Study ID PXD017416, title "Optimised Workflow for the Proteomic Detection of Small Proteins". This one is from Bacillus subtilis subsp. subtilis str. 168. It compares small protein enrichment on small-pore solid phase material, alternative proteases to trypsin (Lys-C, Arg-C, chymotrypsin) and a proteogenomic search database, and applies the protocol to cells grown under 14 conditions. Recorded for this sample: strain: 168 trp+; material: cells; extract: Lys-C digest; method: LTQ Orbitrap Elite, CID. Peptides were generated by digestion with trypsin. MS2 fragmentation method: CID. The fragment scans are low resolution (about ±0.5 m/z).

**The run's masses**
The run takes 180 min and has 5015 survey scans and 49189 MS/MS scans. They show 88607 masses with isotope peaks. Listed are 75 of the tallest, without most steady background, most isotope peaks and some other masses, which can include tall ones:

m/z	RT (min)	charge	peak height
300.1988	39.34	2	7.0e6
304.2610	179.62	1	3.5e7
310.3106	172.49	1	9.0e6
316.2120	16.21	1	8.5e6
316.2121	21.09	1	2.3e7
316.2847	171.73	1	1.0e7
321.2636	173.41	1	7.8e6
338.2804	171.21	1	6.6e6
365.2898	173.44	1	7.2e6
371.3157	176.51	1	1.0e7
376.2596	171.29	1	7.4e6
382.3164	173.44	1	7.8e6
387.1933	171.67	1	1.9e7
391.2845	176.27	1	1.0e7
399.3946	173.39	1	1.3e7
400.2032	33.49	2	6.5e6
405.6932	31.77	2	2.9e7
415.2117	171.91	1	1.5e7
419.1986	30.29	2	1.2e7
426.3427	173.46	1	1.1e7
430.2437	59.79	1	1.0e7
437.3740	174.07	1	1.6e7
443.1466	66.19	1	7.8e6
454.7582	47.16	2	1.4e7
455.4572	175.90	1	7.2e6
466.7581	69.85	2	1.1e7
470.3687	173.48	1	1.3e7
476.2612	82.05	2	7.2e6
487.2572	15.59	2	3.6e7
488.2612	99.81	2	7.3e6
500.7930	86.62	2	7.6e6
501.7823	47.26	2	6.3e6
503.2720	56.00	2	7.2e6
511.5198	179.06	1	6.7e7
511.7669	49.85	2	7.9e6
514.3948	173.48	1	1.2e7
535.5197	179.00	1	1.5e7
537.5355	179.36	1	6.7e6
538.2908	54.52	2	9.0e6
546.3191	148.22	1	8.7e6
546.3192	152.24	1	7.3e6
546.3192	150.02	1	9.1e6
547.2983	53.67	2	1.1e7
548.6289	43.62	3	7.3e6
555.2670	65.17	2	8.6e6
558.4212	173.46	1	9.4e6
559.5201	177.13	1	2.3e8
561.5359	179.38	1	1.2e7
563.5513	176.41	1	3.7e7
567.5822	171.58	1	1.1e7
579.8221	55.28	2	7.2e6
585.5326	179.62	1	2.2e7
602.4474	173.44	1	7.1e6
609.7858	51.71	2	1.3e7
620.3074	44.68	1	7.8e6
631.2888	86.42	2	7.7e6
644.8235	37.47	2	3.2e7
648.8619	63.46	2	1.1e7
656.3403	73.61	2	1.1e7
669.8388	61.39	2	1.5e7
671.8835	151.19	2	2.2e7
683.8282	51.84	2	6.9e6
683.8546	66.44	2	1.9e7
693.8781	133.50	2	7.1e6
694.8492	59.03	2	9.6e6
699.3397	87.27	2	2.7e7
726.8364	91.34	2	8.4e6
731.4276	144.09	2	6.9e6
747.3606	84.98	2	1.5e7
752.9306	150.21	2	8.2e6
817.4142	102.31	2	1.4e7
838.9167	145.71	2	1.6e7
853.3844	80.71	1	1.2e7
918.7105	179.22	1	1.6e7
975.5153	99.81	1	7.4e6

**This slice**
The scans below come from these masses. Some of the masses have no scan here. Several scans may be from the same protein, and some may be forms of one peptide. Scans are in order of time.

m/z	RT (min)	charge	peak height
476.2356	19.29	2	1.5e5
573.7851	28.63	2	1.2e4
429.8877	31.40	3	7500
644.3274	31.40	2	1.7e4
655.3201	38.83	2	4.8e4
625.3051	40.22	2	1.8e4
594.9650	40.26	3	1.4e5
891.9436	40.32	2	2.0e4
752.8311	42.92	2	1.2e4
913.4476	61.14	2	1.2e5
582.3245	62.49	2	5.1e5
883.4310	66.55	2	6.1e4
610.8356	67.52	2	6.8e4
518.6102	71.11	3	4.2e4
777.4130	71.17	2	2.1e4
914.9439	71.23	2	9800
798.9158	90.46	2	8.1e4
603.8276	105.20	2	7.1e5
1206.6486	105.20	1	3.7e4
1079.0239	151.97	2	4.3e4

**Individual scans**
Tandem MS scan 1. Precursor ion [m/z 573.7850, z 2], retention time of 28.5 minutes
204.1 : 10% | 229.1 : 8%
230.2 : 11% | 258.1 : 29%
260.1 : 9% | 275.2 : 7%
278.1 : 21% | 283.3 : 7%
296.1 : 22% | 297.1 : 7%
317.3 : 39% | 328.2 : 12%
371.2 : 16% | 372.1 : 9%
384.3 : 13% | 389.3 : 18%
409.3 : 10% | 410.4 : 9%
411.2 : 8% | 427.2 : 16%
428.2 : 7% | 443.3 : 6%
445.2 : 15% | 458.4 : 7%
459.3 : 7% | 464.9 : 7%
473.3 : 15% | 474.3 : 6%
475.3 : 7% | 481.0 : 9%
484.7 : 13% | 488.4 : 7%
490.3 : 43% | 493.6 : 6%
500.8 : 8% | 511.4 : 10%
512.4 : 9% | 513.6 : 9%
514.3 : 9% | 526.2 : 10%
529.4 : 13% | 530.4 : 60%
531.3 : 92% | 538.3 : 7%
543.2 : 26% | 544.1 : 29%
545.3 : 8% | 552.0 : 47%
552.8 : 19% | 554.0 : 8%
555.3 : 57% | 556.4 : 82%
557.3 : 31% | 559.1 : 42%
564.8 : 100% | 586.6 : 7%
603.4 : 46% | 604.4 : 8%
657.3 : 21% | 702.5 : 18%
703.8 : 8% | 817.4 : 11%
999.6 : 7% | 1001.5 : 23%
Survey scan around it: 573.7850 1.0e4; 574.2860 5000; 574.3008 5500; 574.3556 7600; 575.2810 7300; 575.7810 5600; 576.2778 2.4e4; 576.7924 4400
Ion assignments:
  275.2 y2+
  389.3 y3+
  490.3 y4+
  603.4 y5+
  702.5 y6+
  481.0 y8++
  538.3 y9++
  445.2 b4+
  544.1 b5+
  657.3 b6+
  473.3 y4-NH3+
  427.2 b4-H2O+
  564.8 precursor-H2O++
  474.3 y4-NH3+ 13C
  545.3 b5+ 13C
  604.4 y5+ 13C
Sequence: ADEEVLTNQK
P(correct): 99%
Protein: Penicillin-binding protein 2B (pbpB, Q07868)

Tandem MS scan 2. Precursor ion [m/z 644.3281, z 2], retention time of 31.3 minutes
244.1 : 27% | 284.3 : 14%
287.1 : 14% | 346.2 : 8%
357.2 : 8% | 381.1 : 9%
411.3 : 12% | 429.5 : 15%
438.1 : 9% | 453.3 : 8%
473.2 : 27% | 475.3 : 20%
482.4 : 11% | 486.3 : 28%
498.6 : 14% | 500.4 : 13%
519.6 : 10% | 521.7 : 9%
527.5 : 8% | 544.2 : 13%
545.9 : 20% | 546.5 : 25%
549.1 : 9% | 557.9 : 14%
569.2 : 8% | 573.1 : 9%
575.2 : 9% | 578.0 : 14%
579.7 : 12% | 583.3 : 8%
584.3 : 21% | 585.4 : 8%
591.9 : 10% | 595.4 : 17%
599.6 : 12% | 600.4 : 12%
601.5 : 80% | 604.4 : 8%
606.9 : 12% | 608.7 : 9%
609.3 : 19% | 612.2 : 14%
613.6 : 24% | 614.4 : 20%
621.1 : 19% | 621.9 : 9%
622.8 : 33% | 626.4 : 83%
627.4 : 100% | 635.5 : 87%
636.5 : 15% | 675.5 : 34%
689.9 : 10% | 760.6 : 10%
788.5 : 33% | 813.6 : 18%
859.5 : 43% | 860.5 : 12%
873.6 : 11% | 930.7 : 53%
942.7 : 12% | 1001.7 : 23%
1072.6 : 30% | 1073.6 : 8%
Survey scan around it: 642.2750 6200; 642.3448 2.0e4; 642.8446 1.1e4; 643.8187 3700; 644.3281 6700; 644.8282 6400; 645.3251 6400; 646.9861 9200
Ion assignments:
  346.2 y3+
  475.3 y4+
  546.5 y5+
  675.5 y6+
  788.5 y7+
  859.5 y8+
  930.7 y9+
  1001.7 y10+
  1072.6 y11+
  287.1 b3+
  429.5 b5+
  500.4 b6+
  613.6 b7+
  813.6 b9+
  942.7 b10+
  411.3 b5-H2O+
  482.4 b6-H2O+
  595.4 b7-H2O+
  635.5 precursor-H2O++
  860.5 y8+ 13C
  1073.6 y11+ 13C
Sequence: SQAAAALEAEQAK
P(correct): 99%
Protein: PTS system mannitol-specific EIICB component (mtlA, P42956)

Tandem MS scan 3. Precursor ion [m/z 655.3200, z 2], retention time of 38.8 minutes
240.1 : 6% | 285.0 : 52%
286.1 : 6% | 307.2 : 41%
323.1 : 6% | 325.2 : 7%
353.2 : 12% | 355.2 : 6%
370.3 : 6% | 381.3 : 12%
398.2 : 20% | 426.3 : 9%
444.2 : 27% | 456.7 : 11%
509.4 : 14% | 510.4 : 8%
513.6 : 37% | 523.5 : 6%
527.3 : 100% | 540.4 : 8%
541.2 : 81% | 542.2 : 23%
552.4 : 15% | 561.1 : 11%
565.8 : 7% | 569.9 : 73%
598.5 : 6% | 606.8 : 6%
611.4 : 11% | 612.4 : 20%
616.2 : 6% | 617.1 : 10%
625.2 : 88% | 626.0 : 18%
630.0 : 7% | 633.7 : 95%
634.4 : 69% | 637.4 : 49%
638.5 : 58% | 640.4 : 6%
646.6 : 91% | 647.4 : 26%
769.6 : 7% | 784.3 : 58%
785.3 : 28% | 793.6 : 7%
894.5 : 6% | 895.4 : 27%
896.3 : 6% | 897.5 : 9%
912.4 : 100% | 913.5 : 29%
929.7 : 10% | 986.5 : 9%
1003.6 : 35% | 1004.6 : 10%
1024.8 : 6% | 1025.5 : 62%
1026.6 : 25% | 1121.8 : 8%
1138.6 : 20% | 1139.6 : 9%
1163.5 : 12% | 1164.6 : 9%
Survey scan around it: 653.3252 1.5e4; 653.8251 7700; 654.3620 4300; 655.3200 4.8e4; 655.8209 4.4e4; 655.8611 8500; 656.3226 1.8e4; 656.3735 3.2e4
Ion assignments:
  307.2 y2+
  444.2 y3+
  541.2 y4+
  784.3 y6+
  912.4 y7+
  456.7 y7++
  1025.5 y8+
  513.6 y8++
  1138.6 y9+
  569.9 y9++
  285.0 b2+
  398.2 b3+
  1003.6 b8+
  1163.5 b9+
  426.3 y3-H2O+
  894.5 y7-H2O+
  895.4 y7-NH3+
  381.3 b3-NH3+
  509.4 b4-NH3+
  986.5 b8-NH3+
  370.3 a3+
  646.6 precursor-H2O++
  542.2 y4+ 13C
  785.3 y6+ 13C
  896.3 y7-NH3+ 13C
  913.5 y7+ 13C
  1004.6 b8+ 13C
  1026.6 y8+ 13C
  1139.6 y9+ 13C
  1164.6 b9+ 13C
Sequence: (+43.01)-QILQENPHC(+57.02)K
P(correct): 90%
Protein: Transcriptional regulatory protein ComA (comA, P14204)

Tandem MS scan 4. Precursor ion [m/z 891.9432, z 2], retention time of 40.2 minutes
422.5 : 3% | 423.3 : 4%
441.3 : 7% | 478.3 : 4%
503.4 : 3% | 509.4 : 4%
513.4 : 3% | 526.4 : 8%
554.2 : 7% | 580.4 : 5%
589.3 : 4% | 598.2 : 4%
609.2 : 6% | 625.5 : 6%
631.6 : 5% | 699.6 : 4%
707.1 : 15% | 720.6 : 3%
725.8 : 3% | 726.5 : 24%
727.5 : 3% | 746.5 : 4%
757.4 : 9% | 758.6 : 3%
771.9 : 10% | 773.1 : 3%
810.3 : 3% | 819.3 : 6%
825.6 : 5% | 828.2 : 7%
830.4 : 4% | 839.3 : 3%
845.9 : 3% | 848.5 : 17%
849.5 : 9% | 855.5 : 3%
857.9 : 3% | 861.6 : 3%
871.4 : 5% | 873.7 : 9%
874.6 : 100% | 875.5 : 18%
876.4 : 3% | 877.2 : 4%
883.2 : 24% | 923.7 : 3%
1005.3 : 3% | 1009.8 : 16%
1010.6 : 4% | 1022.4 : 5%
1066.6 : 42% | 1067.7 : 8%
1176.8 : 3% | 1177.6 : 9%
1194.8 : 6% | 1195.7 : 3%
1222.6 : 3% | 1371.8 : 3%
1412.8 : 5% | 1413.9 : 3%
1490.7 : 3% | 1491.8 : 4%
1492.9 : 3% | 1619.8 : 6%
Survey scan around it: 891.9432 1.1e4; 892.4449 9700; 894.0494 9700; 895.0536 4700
Ion assignments:
  526.4 y4+
  625.5 y5+
  726.5 y6+
  825.6 y7+
  1009.8 y9+
  1066.6 y10+
  1194.8 y11+
  1412.8 y13+
  707.1 y13++
  771.9 y14++
  828.2 y15++
  589.3 b5+
  871.4 b8+
  1371.8 b13+
  509.4 y4-NH3+
  1176.8 y11-H2O+
  1177.6 y11-NH3+
  441.3 b4-NH3+
  699.6 b6-H2O+
  757.4 b7-NH3+
  1491.8 b14-NH3+
  1619.8 b15-NH3+
  746.5 a7+
  883.2 precursor-H2O++
  727.5 y6+ 13C
  758.6 b7-NH3+ 13C
  1010.6 y9+ 13C
  1067.7 y10+ 13C
  1195.7 y11+ 13C
  1413.9 y13+ 13C
  1492.9 b14-NH3+ 13C
Sequence: QLESMQGPSVTVNHQK
P(correct): 99%
Protein: 8-amino-7-oxononanoate synthase 1 (kbl, O31777)

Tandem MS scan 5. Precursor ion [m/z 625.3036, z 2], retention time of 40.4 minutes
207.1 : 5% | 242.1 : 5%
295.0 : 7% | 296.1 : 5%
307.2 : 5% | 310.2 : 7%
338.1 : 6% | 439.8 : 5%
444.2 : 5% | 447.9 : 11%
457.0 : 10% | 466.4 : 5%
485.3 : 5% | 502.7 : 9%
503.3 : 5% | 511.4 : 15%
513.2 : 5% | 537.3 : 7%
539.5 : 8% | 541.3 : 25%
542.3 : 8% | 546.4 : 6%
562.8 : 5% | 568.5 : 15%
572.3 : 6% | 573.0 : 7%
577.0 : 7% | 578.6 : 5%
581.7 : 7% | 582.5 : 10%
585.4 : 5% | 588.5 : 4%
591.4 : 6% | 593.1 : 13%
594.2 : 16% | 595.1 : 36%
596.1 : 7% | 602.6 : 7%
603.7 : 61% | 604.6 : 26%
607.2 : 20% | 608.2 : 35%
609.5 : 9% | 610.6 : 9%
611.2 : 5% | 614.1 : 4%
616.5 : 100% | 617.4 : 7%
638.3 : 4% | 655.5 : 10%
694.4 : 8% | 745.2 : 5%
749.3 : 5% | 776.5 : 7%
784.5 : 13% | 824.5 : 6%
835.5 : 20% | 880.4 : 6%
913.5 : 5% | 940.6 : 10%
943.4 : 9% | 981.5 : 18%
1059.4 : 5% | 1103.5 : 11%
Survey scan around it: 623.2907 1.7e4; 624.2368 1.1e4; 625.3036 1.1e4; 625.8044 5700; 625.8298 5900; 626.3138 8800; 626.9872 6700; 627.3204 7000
Against scan 3, the neutral mass is about 60.03 Da lighter. The peaks in common include that scan's y2+, y3+, y4+, y6+, y7++ and y8++. Moved by the same mass: that scan's b3+ to 338.1, b8+ to 943.4, b9+ to 1103.5.
Ion assignments:
  307.2 y2+
  444.2 y3+
  541.3 y4+
  655.5 y5+
  784.5 y6+
  457.0 y7++
  513.2 y8++
  338.1 b3+
  466.4 b4+
  595.1 b5+
  943.4 b8+
  1103.5 b9+
  638.3 y5-NH3+
  207.1 b2-H2O+
  310.2 a3+
  616.5 precursor-H2O++
  542.3 y4+ 13C
  596.1 b5+ 13C
Sequence: (-17.03)-QILQENPHC(+57.02)K
P(correct): 99%
Protein: Transcriptional regulatory protein ComA (comA, P14204)

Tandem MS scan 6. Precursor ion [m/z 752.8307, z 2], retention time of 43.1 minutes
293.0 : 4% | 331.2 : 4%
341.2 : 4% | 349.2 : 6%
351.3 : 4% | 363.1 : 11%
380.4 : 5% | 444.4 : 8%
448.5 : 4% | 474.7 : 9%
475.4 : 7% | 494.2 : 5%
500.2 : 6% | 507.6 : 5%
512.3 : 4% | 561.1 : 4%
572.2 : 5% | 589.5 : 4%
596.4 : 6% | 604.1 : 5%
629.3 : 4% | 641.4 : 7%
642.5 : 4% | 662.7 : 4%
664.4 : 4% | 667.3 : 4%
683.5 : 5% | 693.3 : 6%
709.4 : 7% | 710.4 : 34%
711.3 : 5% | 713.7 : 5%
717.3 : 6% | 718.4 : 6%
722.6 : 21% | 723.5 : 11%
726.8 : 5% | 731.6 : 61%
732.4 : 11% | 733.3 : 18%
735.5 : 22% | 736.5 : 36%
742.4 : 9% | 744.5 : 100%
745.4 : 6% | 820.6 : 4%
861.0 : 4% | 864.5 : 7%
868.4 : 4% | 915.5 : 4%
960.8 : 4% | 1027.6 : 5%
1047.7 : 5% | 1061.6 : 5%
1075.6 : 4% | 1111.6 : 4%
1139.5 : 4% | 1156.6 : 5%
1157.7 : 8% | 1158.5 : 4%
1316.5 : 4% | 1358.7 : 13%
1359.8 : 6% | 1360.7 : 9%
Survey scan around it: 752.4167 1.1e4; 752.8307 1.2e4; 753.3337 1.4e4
Ion assignments:
  349.2 y3+
  641.4 y5+
  742.4 y6+
  1061.6 y9+
  444.4 b3+
  664.4 b5+
  864.5 b7+
  1027.6 b8+
  1156.6 b9+
  1358.7 b11+
  1139.5 b9-NH3+
  735.5 a6+
  1359.8 b11+ 13C
Sequence: (+43.01)-ERDGYVTYESDK
P(correct): 75%
Protein: Penicillin-binding protein 2B (pbpB, Q07868), if the peptide is right

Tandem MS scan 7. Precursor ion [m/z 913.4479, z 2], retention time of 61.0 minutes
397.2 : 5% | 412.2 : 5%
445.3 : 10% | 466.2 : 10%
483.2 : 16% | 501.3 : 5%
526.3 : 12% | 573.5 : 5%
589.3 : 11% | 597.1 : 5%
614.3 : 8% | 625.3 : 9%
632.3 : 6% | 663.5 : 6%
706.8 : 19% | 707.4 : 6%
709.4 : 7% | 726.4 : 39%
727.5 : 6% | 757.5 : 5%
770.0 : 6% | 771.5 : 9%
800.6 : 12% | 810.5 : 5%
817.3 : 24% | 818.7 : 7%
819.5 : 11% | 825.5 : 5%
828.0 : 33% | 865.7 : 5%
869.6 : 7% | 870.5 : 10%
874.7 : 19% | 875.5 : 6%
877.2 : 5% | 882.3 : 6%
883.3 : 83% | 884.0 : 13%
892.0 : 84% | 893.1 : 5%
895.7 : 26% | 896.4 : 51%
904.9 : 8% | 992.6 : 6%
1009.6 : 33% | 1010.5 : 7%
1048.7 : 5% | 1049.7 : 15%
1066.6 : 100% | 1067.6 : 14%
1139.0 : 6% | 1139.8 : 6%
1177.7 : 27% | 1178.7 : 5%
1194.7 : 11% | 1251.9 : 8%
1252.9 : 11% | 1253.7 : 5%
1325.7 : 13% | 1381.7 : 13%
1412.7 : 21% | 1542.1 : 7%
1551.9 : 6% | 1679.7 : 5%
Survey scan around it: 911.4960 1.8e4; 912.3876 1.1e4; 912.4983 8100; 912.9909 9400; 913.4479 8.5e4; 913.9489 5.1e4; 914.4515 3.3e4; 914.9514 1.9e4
Relative to scan 4, this peptide measures about 43.01 Da heavier. Recurring here: scan 4's y7+, y9+, y10+, y11+, y13+, y13++, y14++ and y15++. Shifted by that mass: that scan's b5+ to 632.3.
Ion assignments:
  412.2 y3+
  526.3 y4+
  625.3 y5+
  726.4 y6+
  825.5 y7+
  1009.6 y9+
  1066.6 y10+
  1194.7 y11+
  1325.7 y12+
  663.5 y12++
  1412.7 y13+
  706.8 y13++
  771.5 y14++
  828.0 y15++
  501.3 b4+
  632.3 b5+
  817.3 b7+
  1551.9 b14+
  1679.7 b15+
  709.4 y6-NH3+
  992.6 y9-NH3+
  1048.7 y10-H2O+
  1177.7 y11-NH3+
  397.2 b3-NH3+
  483.2 b4-H2O+
  614.3 b5-H2O+
  896.4 b8-H2O+
  727.5 y6+ 13C
  1010.5 y9+ 13C
  1067.6 y10+ 13C
  1178.7 y11-NH3+ 13C
Sequence: (+43.01)-QLESMQGPSVTVNHQK
P(correct): 85%
Protein: 8-amino-7-oxononanoate synthase 1 (kbl, O31777)

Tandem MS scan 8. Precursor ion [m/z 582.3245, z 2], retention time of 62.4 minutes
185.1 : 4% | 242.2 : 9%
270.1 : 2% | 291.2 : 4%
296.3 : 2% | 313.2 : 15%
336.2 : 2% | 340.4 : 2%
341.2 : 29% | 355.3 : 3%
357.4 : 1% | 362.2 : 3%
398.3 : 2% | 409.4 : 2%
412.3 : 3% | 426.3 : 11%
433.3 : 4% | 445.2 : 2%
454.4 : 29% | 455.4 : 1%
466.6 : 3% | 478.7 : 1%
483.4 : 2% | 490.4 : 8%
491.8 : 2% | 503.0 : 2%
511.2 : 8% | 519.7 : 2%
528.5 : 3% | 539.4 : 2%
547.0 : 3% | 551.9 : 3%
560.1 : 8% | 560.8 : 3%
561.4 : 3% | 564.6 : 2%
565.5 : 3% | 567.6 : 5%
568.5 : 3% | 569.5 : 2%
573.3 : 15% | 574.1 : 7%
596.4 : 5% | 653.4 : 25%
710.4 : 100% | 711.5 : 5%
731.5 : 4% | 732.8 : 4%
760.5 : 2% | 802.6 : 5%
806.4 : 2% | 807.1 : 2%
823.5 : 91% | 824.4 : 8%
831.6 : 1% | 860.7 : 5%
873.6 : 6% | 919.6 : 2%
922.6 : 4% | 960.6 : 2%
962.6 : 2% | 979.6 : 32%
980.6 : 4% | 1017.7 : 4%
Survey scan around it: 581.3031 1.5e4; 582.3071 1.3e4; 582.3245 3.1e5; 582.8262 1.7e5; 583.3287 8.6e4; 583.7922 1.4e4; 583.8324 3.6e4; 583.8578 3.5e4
Ion assignments:
  291.2 y3+
  362.2 y4+
  433.3 y5+
  596.4 y6+
  653.4 y7+
  710.4 y8+
  823.5 y9+
  412.3 y9++
  922.6 y10+
  979.6 y11+
  490.4 y11++
  547.0 y12++
  185.1 b2+
  242.2 b3+
  341.2 b4+
  454.4 b5+
  511.2 b6+
  731.5 b8+
  802.6 b9+
  873.6 b10+
  1017.7 b12+
  962.6 y11-NH3+
  313.2 a4+
  426.3 a5+
  483.4 a6+
  573.3 precursor-H2O++
  455.4 b5+ 13C
  711.5 y8+ 13C
  824.4 y9+ 13C
  980.6 y11+ 13C
Sequence: AIGVLGGYAAGSK
P(correct): 99%
Protein: 8-amino-7-oxononanoate synthase 1 (kbl, O31777)

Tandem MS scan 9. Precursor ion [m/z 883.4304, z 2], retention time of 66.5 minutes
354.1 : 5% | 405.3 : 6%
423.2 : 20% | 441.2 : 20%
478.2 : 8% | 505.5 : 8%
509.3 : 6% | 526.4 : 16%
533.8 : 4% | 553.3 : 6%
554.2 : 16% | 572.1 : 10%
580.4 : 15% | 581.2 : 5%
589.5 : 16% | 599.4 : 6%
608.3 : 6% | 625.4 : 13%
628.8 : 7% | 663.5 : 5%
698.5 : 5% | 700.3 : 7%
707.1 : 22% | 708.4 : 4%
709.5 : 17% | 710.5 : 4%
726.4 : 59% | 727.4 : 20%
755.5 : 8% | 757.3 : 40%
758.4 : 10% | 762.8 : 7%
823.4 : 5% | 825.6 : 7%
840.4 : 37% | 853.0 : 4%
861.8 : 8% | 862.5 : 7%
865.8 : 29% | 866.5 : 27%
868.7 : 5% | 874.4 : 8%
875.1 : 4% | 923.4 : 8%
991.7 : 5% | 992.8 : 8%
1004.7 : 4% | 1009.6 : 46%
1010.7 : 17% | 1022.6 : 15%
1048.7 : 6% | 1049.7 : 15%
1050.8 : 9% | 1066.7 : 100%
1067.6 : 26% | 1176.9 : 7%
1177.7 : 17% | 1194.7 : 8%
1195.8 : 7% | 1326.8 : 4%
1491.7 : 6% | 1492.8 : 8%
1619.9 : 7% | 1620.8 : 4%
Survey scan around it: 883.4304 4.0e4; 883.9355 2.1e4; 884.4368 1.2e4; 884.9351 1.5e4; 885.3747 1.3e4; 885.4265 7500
Relative to scan 4, this peptide measures about 17.03 Da lighter. The peaks in common include scan 4's y4+, y5+, y6+, y7+, y9+, y10+, y11+ and y13++.
Ion assignments:
  526.4 y4+
  625.4 y5+
  726.4 y6+
  825.6 y7+
  1009.6 y9+
  505.5 y9++
  1066.7 y10+
  533.8 y10++
  1194.7 y11+
  663.5 y12++
  707.1 y13++
  354.1 b3+
  441.2 b4+
  700.3 b6+
  757.3 b7+
  1491.7 b14+
  1619.9 b15+
  509.3 y4-NH3+
  608.3 y5-NH3+
  708.4 y6-H2O+
  709.5 y6-NH3+
  991.7 y9-H2O+
  1048.7 y10-H2O+
  1049.7 y10-NH3+
  1177.7 y11-NH3+
  423.2 b4-H2O+
  554.2 b5-H2O+
  923.4 b9-H2O+
  1022.6 b10-H2O+
  710.5 y6-NH3+ 13C
  727.4 y6+ 13C
  758.4 b7+ 13C
  1010.7 y9+ 13C
  1050.8 y10-NH3+ 13C
  1067.6 y10+ 13C
  1195.8 y11+ 13C
  1620.8 b15+ 13C
Sequence: (-17.03)-QLESMQGPSVTVNHQK
P(correct): 99%
Protein: 8-amino-7-oxononanoate synthase 1 (kbl, O31777)

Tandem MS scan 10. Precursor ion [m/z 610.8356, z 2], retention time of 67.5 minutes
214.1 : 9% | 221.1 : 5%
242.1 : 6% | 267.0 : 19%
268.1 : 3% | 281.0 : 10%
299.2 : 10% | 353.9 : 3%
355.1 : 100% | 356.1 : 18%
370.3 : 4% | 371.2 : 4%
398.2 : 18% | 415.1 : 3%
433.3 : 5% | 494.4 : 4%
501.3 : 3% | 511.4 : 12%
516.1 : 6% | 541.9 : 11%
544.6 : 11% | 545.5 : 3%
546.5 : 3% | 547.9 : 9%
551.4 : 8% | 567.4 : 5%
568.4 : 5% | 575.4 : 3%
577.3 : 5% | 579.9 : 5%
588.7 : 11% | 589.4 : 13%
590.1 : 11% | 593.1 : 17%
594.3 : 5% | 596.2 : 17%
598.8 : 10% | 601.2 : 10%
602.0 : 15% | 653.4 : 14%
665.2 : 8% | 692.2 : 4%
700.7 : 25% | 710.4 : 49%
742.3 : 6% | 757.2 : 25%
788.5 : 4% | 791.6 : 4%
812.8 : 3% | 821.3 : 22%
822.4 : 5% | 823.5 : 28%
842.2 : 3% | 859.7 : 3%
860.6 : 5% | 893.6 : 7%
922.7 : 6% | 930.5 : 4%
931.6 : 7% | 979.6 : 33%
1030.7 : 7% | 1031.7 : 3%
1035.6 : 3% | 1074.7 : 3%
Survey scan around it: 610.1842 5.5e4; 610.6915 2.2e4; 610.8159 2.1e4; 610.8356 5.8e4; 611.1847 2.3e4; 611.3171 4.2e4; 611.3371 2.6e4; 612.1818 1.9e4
Relative to scan 8, the neutral mass is about 57.02 Da heavier. The peaks in common include that scan's y5+, y6+, y7+, y8+, y9+ and y11+. Moved by the same mass: scan 8's b2+ to 242.1, b3+ to 299.2, b4+ to 398.2, b5+ to 511.4, b6+ to 568.4.
Ion assignments:
  433.3 y5+
  596.2 y6+
  653.4 y7+
  710.4 y8+
  823.5 y9+
  979.6 y11+
  242.1 b2+
  299.2 b3+
  398.2 b4+
  511.4 b5+
  568.4 b6+
  788.5 b8+
  930.5 b10+
  214.1 a2+
  370.3 a4+
  602.0 precursor-H2O++
Sequence: (+57.02)-AIGVLGGYAAGSK
P(correct): 70%
Protein: 8-amino-7-oxononanoate synthase 1 (kbl, O31777), if the peptide is right

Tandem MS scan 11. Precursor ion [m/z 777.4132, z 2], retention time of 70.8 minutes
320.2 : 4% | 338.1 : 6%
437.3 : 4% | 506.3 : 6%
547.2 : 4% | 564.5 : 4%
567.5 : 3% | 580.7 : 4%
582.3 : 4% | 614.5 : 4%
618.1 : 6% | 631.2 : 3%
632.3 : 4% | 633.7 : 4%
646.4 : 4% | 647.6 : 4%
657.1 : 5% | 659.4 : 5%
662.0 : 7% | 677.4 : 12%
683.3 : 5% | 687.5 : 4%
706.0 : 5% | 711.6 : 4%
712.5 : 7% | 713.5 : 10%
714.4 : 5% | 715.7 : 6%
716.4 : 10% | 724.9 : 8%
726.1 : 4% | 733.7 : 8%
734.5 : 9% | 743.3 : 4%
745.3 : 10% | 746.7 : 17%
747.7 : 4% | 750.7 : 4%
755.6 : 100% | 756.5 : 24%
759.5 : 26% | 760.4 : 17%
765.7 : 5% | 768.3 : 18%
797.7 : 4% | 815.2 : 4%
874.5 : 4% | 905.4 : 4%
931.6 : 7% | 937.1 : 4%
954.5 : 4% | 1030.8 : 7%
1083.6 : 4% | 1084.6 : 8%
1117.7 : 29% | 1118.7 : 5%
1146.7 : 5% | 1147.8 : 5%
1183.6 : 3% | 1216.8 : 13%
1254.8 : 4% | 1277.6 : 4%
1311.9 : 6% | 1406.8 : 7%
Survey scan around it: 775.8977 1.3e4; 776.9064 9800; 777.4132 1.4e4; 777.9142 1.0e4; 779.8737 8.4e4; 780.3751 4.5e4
Ion assignments:
  687.5 y6+
  931.6 y8+
  1030.8 y9+
  1117.7 y10+
  1216.8 y11+
  677.4 y12++
  338.1 b3+
  437.3 b4+
  320.2 b3-H2O+
  506.3 b5-H2O+
  734.5 b7-H2O+
  768.3 precursor-H2O++
  1118.7 y10+ 13C
Sequence: AEHVSVEDVNTIIK
P(correct): 99%
Protein: Uncharacterized protein YqzD (yqzD, O32022)

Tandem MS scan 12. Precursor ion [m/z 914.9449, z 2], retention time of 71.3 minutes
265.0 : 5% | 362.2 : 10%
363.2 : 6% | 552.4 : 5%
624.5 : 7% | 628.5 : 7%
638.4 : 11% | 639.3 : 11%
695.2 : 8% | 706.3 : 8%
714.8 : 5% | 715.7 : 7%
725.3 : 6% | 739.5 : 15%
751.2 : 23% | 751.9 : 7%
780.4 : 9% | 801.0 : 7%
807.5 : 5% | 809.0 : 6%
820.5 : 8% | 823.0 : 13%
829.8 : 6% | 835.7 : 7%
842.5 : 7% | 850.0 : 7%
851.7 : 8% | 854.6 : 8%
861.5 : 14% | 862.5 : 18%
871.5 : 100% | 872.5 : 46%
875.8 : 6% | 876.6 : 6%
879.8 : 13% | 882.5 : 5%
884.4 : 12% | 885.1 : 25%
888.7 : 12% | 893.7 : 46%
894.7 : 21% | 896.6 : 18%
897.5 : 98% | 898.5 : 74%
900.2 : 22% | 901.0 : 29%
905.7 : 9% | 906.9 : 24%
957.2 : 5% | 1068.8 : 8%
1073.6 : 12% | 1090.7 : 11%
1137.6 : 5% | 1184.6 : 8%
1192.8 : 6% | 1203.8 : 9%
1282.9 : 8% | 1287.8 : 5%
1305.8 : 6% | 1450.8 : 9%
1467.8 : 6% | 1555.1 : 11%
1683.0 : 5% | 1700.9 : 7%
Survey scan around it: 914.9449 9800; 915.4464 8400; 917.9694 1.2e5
Ion assignments:
  362.2 y3+
  739.5 y6+
  854.6 y7+
  1282.9 y12+
  715.7 y13++
  829.8 y15++
  1090.7 b10+
  1203.8 b11+
  1467.8 b13+
  1683.0 b15+
  820.5 y15-H2O++
  1073.6 b10-NH3+
  1287.8 b12-NH3+
  1450.8 b13-NH3+
Sequence: (+43.01)-QVEFGSAGRDITYSQK
P(correct): 35%
Protein: Penicillin-binding protein 2B (pbpB, Q07868), if the peptide is right

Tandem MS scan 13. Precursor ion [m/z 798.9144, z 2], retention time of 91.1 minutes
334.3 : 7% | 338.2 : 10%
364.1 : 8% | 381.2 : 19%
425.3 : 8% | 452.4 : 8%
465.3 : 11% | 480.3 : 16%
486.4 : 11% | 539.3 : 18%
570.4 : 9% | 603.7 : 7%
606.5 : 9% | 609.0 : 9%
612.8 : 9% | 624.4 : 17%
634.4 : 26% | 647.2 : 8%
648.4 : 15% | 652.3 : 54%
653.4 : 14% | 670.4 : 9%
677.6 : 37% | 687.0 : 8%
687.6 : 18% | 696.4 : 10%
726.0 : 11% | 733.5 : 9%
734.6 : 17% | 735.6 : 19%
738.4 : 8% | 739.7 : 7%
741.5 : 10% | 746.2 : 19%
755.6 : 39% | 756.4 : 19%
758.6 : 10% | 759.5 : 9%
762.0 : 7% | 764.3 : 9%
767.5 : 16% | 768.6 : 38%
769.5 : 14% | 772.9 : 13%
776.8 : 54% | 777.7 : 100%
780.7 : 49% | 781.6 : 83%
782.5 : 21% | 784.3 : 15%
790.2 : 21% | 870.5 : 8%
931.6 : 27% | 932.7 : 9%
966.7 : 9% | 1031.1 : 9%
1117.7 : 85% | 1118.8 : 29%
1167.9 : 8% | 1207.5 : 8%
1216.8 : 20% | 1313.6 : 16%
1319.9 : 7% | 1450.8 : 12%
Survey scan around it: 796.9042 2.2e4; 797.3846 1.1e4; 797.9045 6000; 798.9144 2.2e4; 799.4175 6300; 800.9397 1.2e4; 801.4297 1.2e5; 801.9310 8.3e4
Compared with scan 11, this peptide measures about 43.00 Da heavier. Shared peaks include that scan's y6+, y8+, y10+, y11+ and y12++. Shifted by that mass: that scan's b3+ to 381.2, b4+ to 480.3.
Ion assignments:
  687.6 y6+
  931.6 y8+
  1117.7 y10+
  1216.8 y11+
  609.0 y11++
  677.6 y12++
  381.2 b3+
  480.3 b4+
  1450.8 b13+
  570.4 y5-H2O+
  670.4 y6-NH3+
  364.1 b3-NH3+
  648.4 b6-H2O+
  1207.5 b11-NH3+
  1319.9 b12-H2O+
  452.4 a4+
  539.3 a5+
  790.2 precursor-H2O++
  932.7 y8+ 13C
  1118.8 y10+ 13C
Sequence: (+43.01)-AEHVSVEDVNTIIK
P(correct): 75%
Protein: Uncharacterized protein YqzD (yqzD, O32022), if the peptide is right

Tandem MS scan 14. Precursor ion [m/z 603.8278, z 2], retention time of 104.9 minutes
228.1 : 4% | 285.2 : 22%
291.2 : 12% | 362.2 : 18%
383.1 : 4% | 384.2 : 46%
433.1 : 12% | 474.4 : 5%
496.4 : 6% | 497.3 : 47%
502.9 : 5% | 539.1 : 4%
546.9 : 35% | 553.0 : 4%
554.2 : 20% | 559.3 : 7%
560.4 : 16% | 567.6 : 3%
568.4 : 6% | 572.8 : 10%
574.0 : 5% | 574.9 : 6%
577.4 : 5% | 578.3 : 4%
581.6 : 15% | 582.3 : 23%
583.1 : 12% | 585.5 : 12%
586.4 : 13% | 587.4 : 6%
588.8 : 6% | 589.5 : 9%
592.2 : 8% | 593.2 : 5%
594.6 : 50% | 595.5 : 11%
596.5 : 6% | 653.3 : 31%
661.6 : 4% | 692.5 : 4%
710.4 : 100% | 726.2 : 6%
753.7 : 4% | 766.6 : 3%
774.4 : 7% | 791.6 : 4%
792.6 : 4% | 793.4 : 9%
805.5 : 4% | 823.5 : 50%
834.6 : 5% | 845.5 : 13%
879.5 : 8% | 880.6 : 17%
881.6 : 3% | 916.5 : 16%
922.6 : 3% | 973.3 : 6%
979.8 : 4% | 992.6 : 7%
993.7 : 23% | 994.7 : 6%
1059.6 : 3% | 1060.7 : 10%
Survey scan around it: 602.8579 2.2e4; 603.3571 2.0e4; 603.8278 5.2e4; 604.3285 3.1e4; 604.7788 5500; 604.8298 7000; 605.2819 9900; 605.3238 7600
Compared with scan 8, this peptide measures about 43.01 Da heavier. Recurring here: scan 8's y3+, y4+, y5+, y7+, y8+, y9+, y10+ and y12++. Shifted by that mass: scan 8's b2+ to 228.1, b3+ to 285.2, b4+ to 384.2, b5+ to 497.3, b6+ to 554.2.
Ion assignments:
  291.2 y3+
  362.2 y4+
  433.1 y5+
  653.3 y7+
  710.4 y8+
  823.5 y9+
  922.6 y10+
  546.9 y12++
  228.1 b2+
  285.2 b3+
  384.2 b4+
  497.3 b5+
  554.2 b6+
  774.4 b8+
  845.5 b9+
  916.5 b10+
  1060.7 b12+
  594.6 precursor-H2O++
Sequence: (+43.01)-AIGVLGGYAAGSK
P(correct): 90%
Protein: 8-amino-7-oxononanoate synthase 1 (kbl, O31777)

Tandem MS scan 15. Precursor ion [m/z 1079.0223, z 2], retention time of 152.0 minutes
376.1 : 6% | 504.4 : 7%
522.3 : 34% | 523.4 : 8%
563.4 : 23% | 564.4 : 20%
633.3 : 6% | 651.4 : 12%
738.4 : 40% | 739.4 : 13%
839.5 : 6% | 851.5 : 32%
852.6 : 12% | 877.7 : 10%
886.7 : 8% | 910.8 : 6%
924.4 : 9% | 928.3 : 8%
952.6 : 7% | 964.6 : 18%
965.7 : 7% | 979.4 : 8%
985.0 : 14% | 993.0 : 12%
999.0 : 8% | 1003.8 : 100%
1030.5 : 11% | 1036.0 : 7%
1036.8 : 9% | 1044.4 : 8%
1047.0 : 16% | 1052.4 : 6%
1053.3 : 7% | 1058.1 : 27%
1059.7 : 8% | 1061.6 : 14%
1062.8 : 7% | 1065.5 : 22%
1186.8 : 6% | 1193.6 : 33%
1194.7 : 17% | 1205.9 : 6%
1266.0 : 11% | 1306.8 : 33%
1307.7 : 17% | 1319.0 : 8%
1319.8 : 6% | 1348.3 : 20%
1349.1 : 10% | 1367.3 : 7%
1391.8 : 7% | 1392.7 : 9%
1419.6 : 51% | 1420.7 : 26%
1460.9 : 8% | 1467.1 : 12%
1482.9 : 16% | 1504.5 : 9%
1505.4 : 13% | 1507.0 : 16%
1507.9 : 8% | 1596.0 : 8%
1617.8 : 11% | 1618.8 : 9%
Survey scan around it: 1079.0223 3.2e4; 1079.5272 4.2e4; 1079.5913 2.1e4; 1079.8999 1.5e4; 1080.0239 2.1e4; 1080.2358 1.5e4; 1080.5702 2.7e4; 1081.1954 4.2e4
Ion assignments:
  522.3 y4+
  651.4 y5+
  738.4 y6+
  851.5 y7+
  964.6 y8+
  1205.9 y10+
  993.0 y16++
  563.4 b4+
  839.5 b6+
  952.6 b7+
  1193.6 b9+
  1306.8 b10+
  1419.6 b11+
  504.4 y4-H2O+
  633.3 y5-H2O+
  1059.7 y9-H2O+
  1617.8 b13-H2O+
  1391.8 a11+
  523.4 y4+ 13C
  739.4 y6+ 13C
  852.6 y7+ 13C
  965.7 y8+ 13C
  1194.7 b9+ 13C
  1307.7 b10+ 13C
  1420.7 b11+ 13C
  1618.8 b13-H2O+ 13C
Sequence: (+43.01)-EFNEFELQLLLSEPYDK
P(correct): 90%
Protein: Peptide chain release factor 2 (prfB, P28367)

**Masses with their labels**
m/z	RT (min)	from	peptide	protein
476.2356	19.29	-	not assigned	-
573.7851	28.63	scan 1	ADEEVLTNQK	pbpB
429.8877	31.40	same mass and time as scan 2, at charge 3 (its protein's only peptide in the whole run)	SQAAAALEAEQAK	mtlA (rests on one peptide)
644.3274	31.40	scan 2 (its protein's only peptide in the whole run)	SQAAAALEAEQAK	mtlA (rests on one peptide)
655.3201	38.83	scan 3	(+43.01)-QILQENPHC(+57.02)K	comA
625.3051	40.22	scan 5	(-17.03)-QILQENPHC(+57.02)K	comA
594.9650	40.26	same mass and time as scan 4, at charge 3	QLESMQGPSVTVNHQK	kbl
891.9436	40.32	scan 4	QLESMQGPSVTVNHQK	kbl
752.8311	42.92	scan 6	(+43.01)-ERDGYVTYESDK (uncertain)	pbpB, if the peptide is right
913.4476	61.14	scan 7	(+43.01)-QLESMQGPSVTVNHQK	kbl
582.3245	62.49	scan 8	AIGVLGGYAAGSK	kbl
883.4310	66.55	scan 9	(-17.03)-QLESMQGPSVTVNHQK	kbl
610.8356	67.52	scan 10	(+57.02)-AIGVLGGYAAGSK (uncertain)	kbl, if the peptide is right
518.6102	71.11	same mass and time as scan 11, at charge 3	AEHVSVEDVNTIIK	yqzD
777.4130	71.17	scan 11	AEHVSVEDVNTIIK	yqzD
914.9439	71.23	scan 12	(+43.01)-QVEFGSAGRDITYSQK (only a guess)	pbpB, if the peptide is right
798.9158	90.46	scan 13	(+43.01)-AEHVSVEDVNTIIK (uncertain)	yqzD, if the peptide is right
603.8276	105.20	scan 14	(+43.01)-AIGVLGGYAAGSK	kbl
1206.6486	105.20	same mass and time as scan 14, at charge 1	(+43.01)-AIGVLGGYAAGSK	kbl
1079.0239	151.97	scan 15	(+43.01)-EFNEFELQLLLSEPYDK	prfB

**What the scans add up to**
- Scans 4, 7, 8, 9 and 14: 2 peptides of 8-amino-7-oxononanoate synthase 1 (kbl, O31777). These scans cover residues 26-41 and 241-253 of its 392 residues. Scan 10 may belong here too.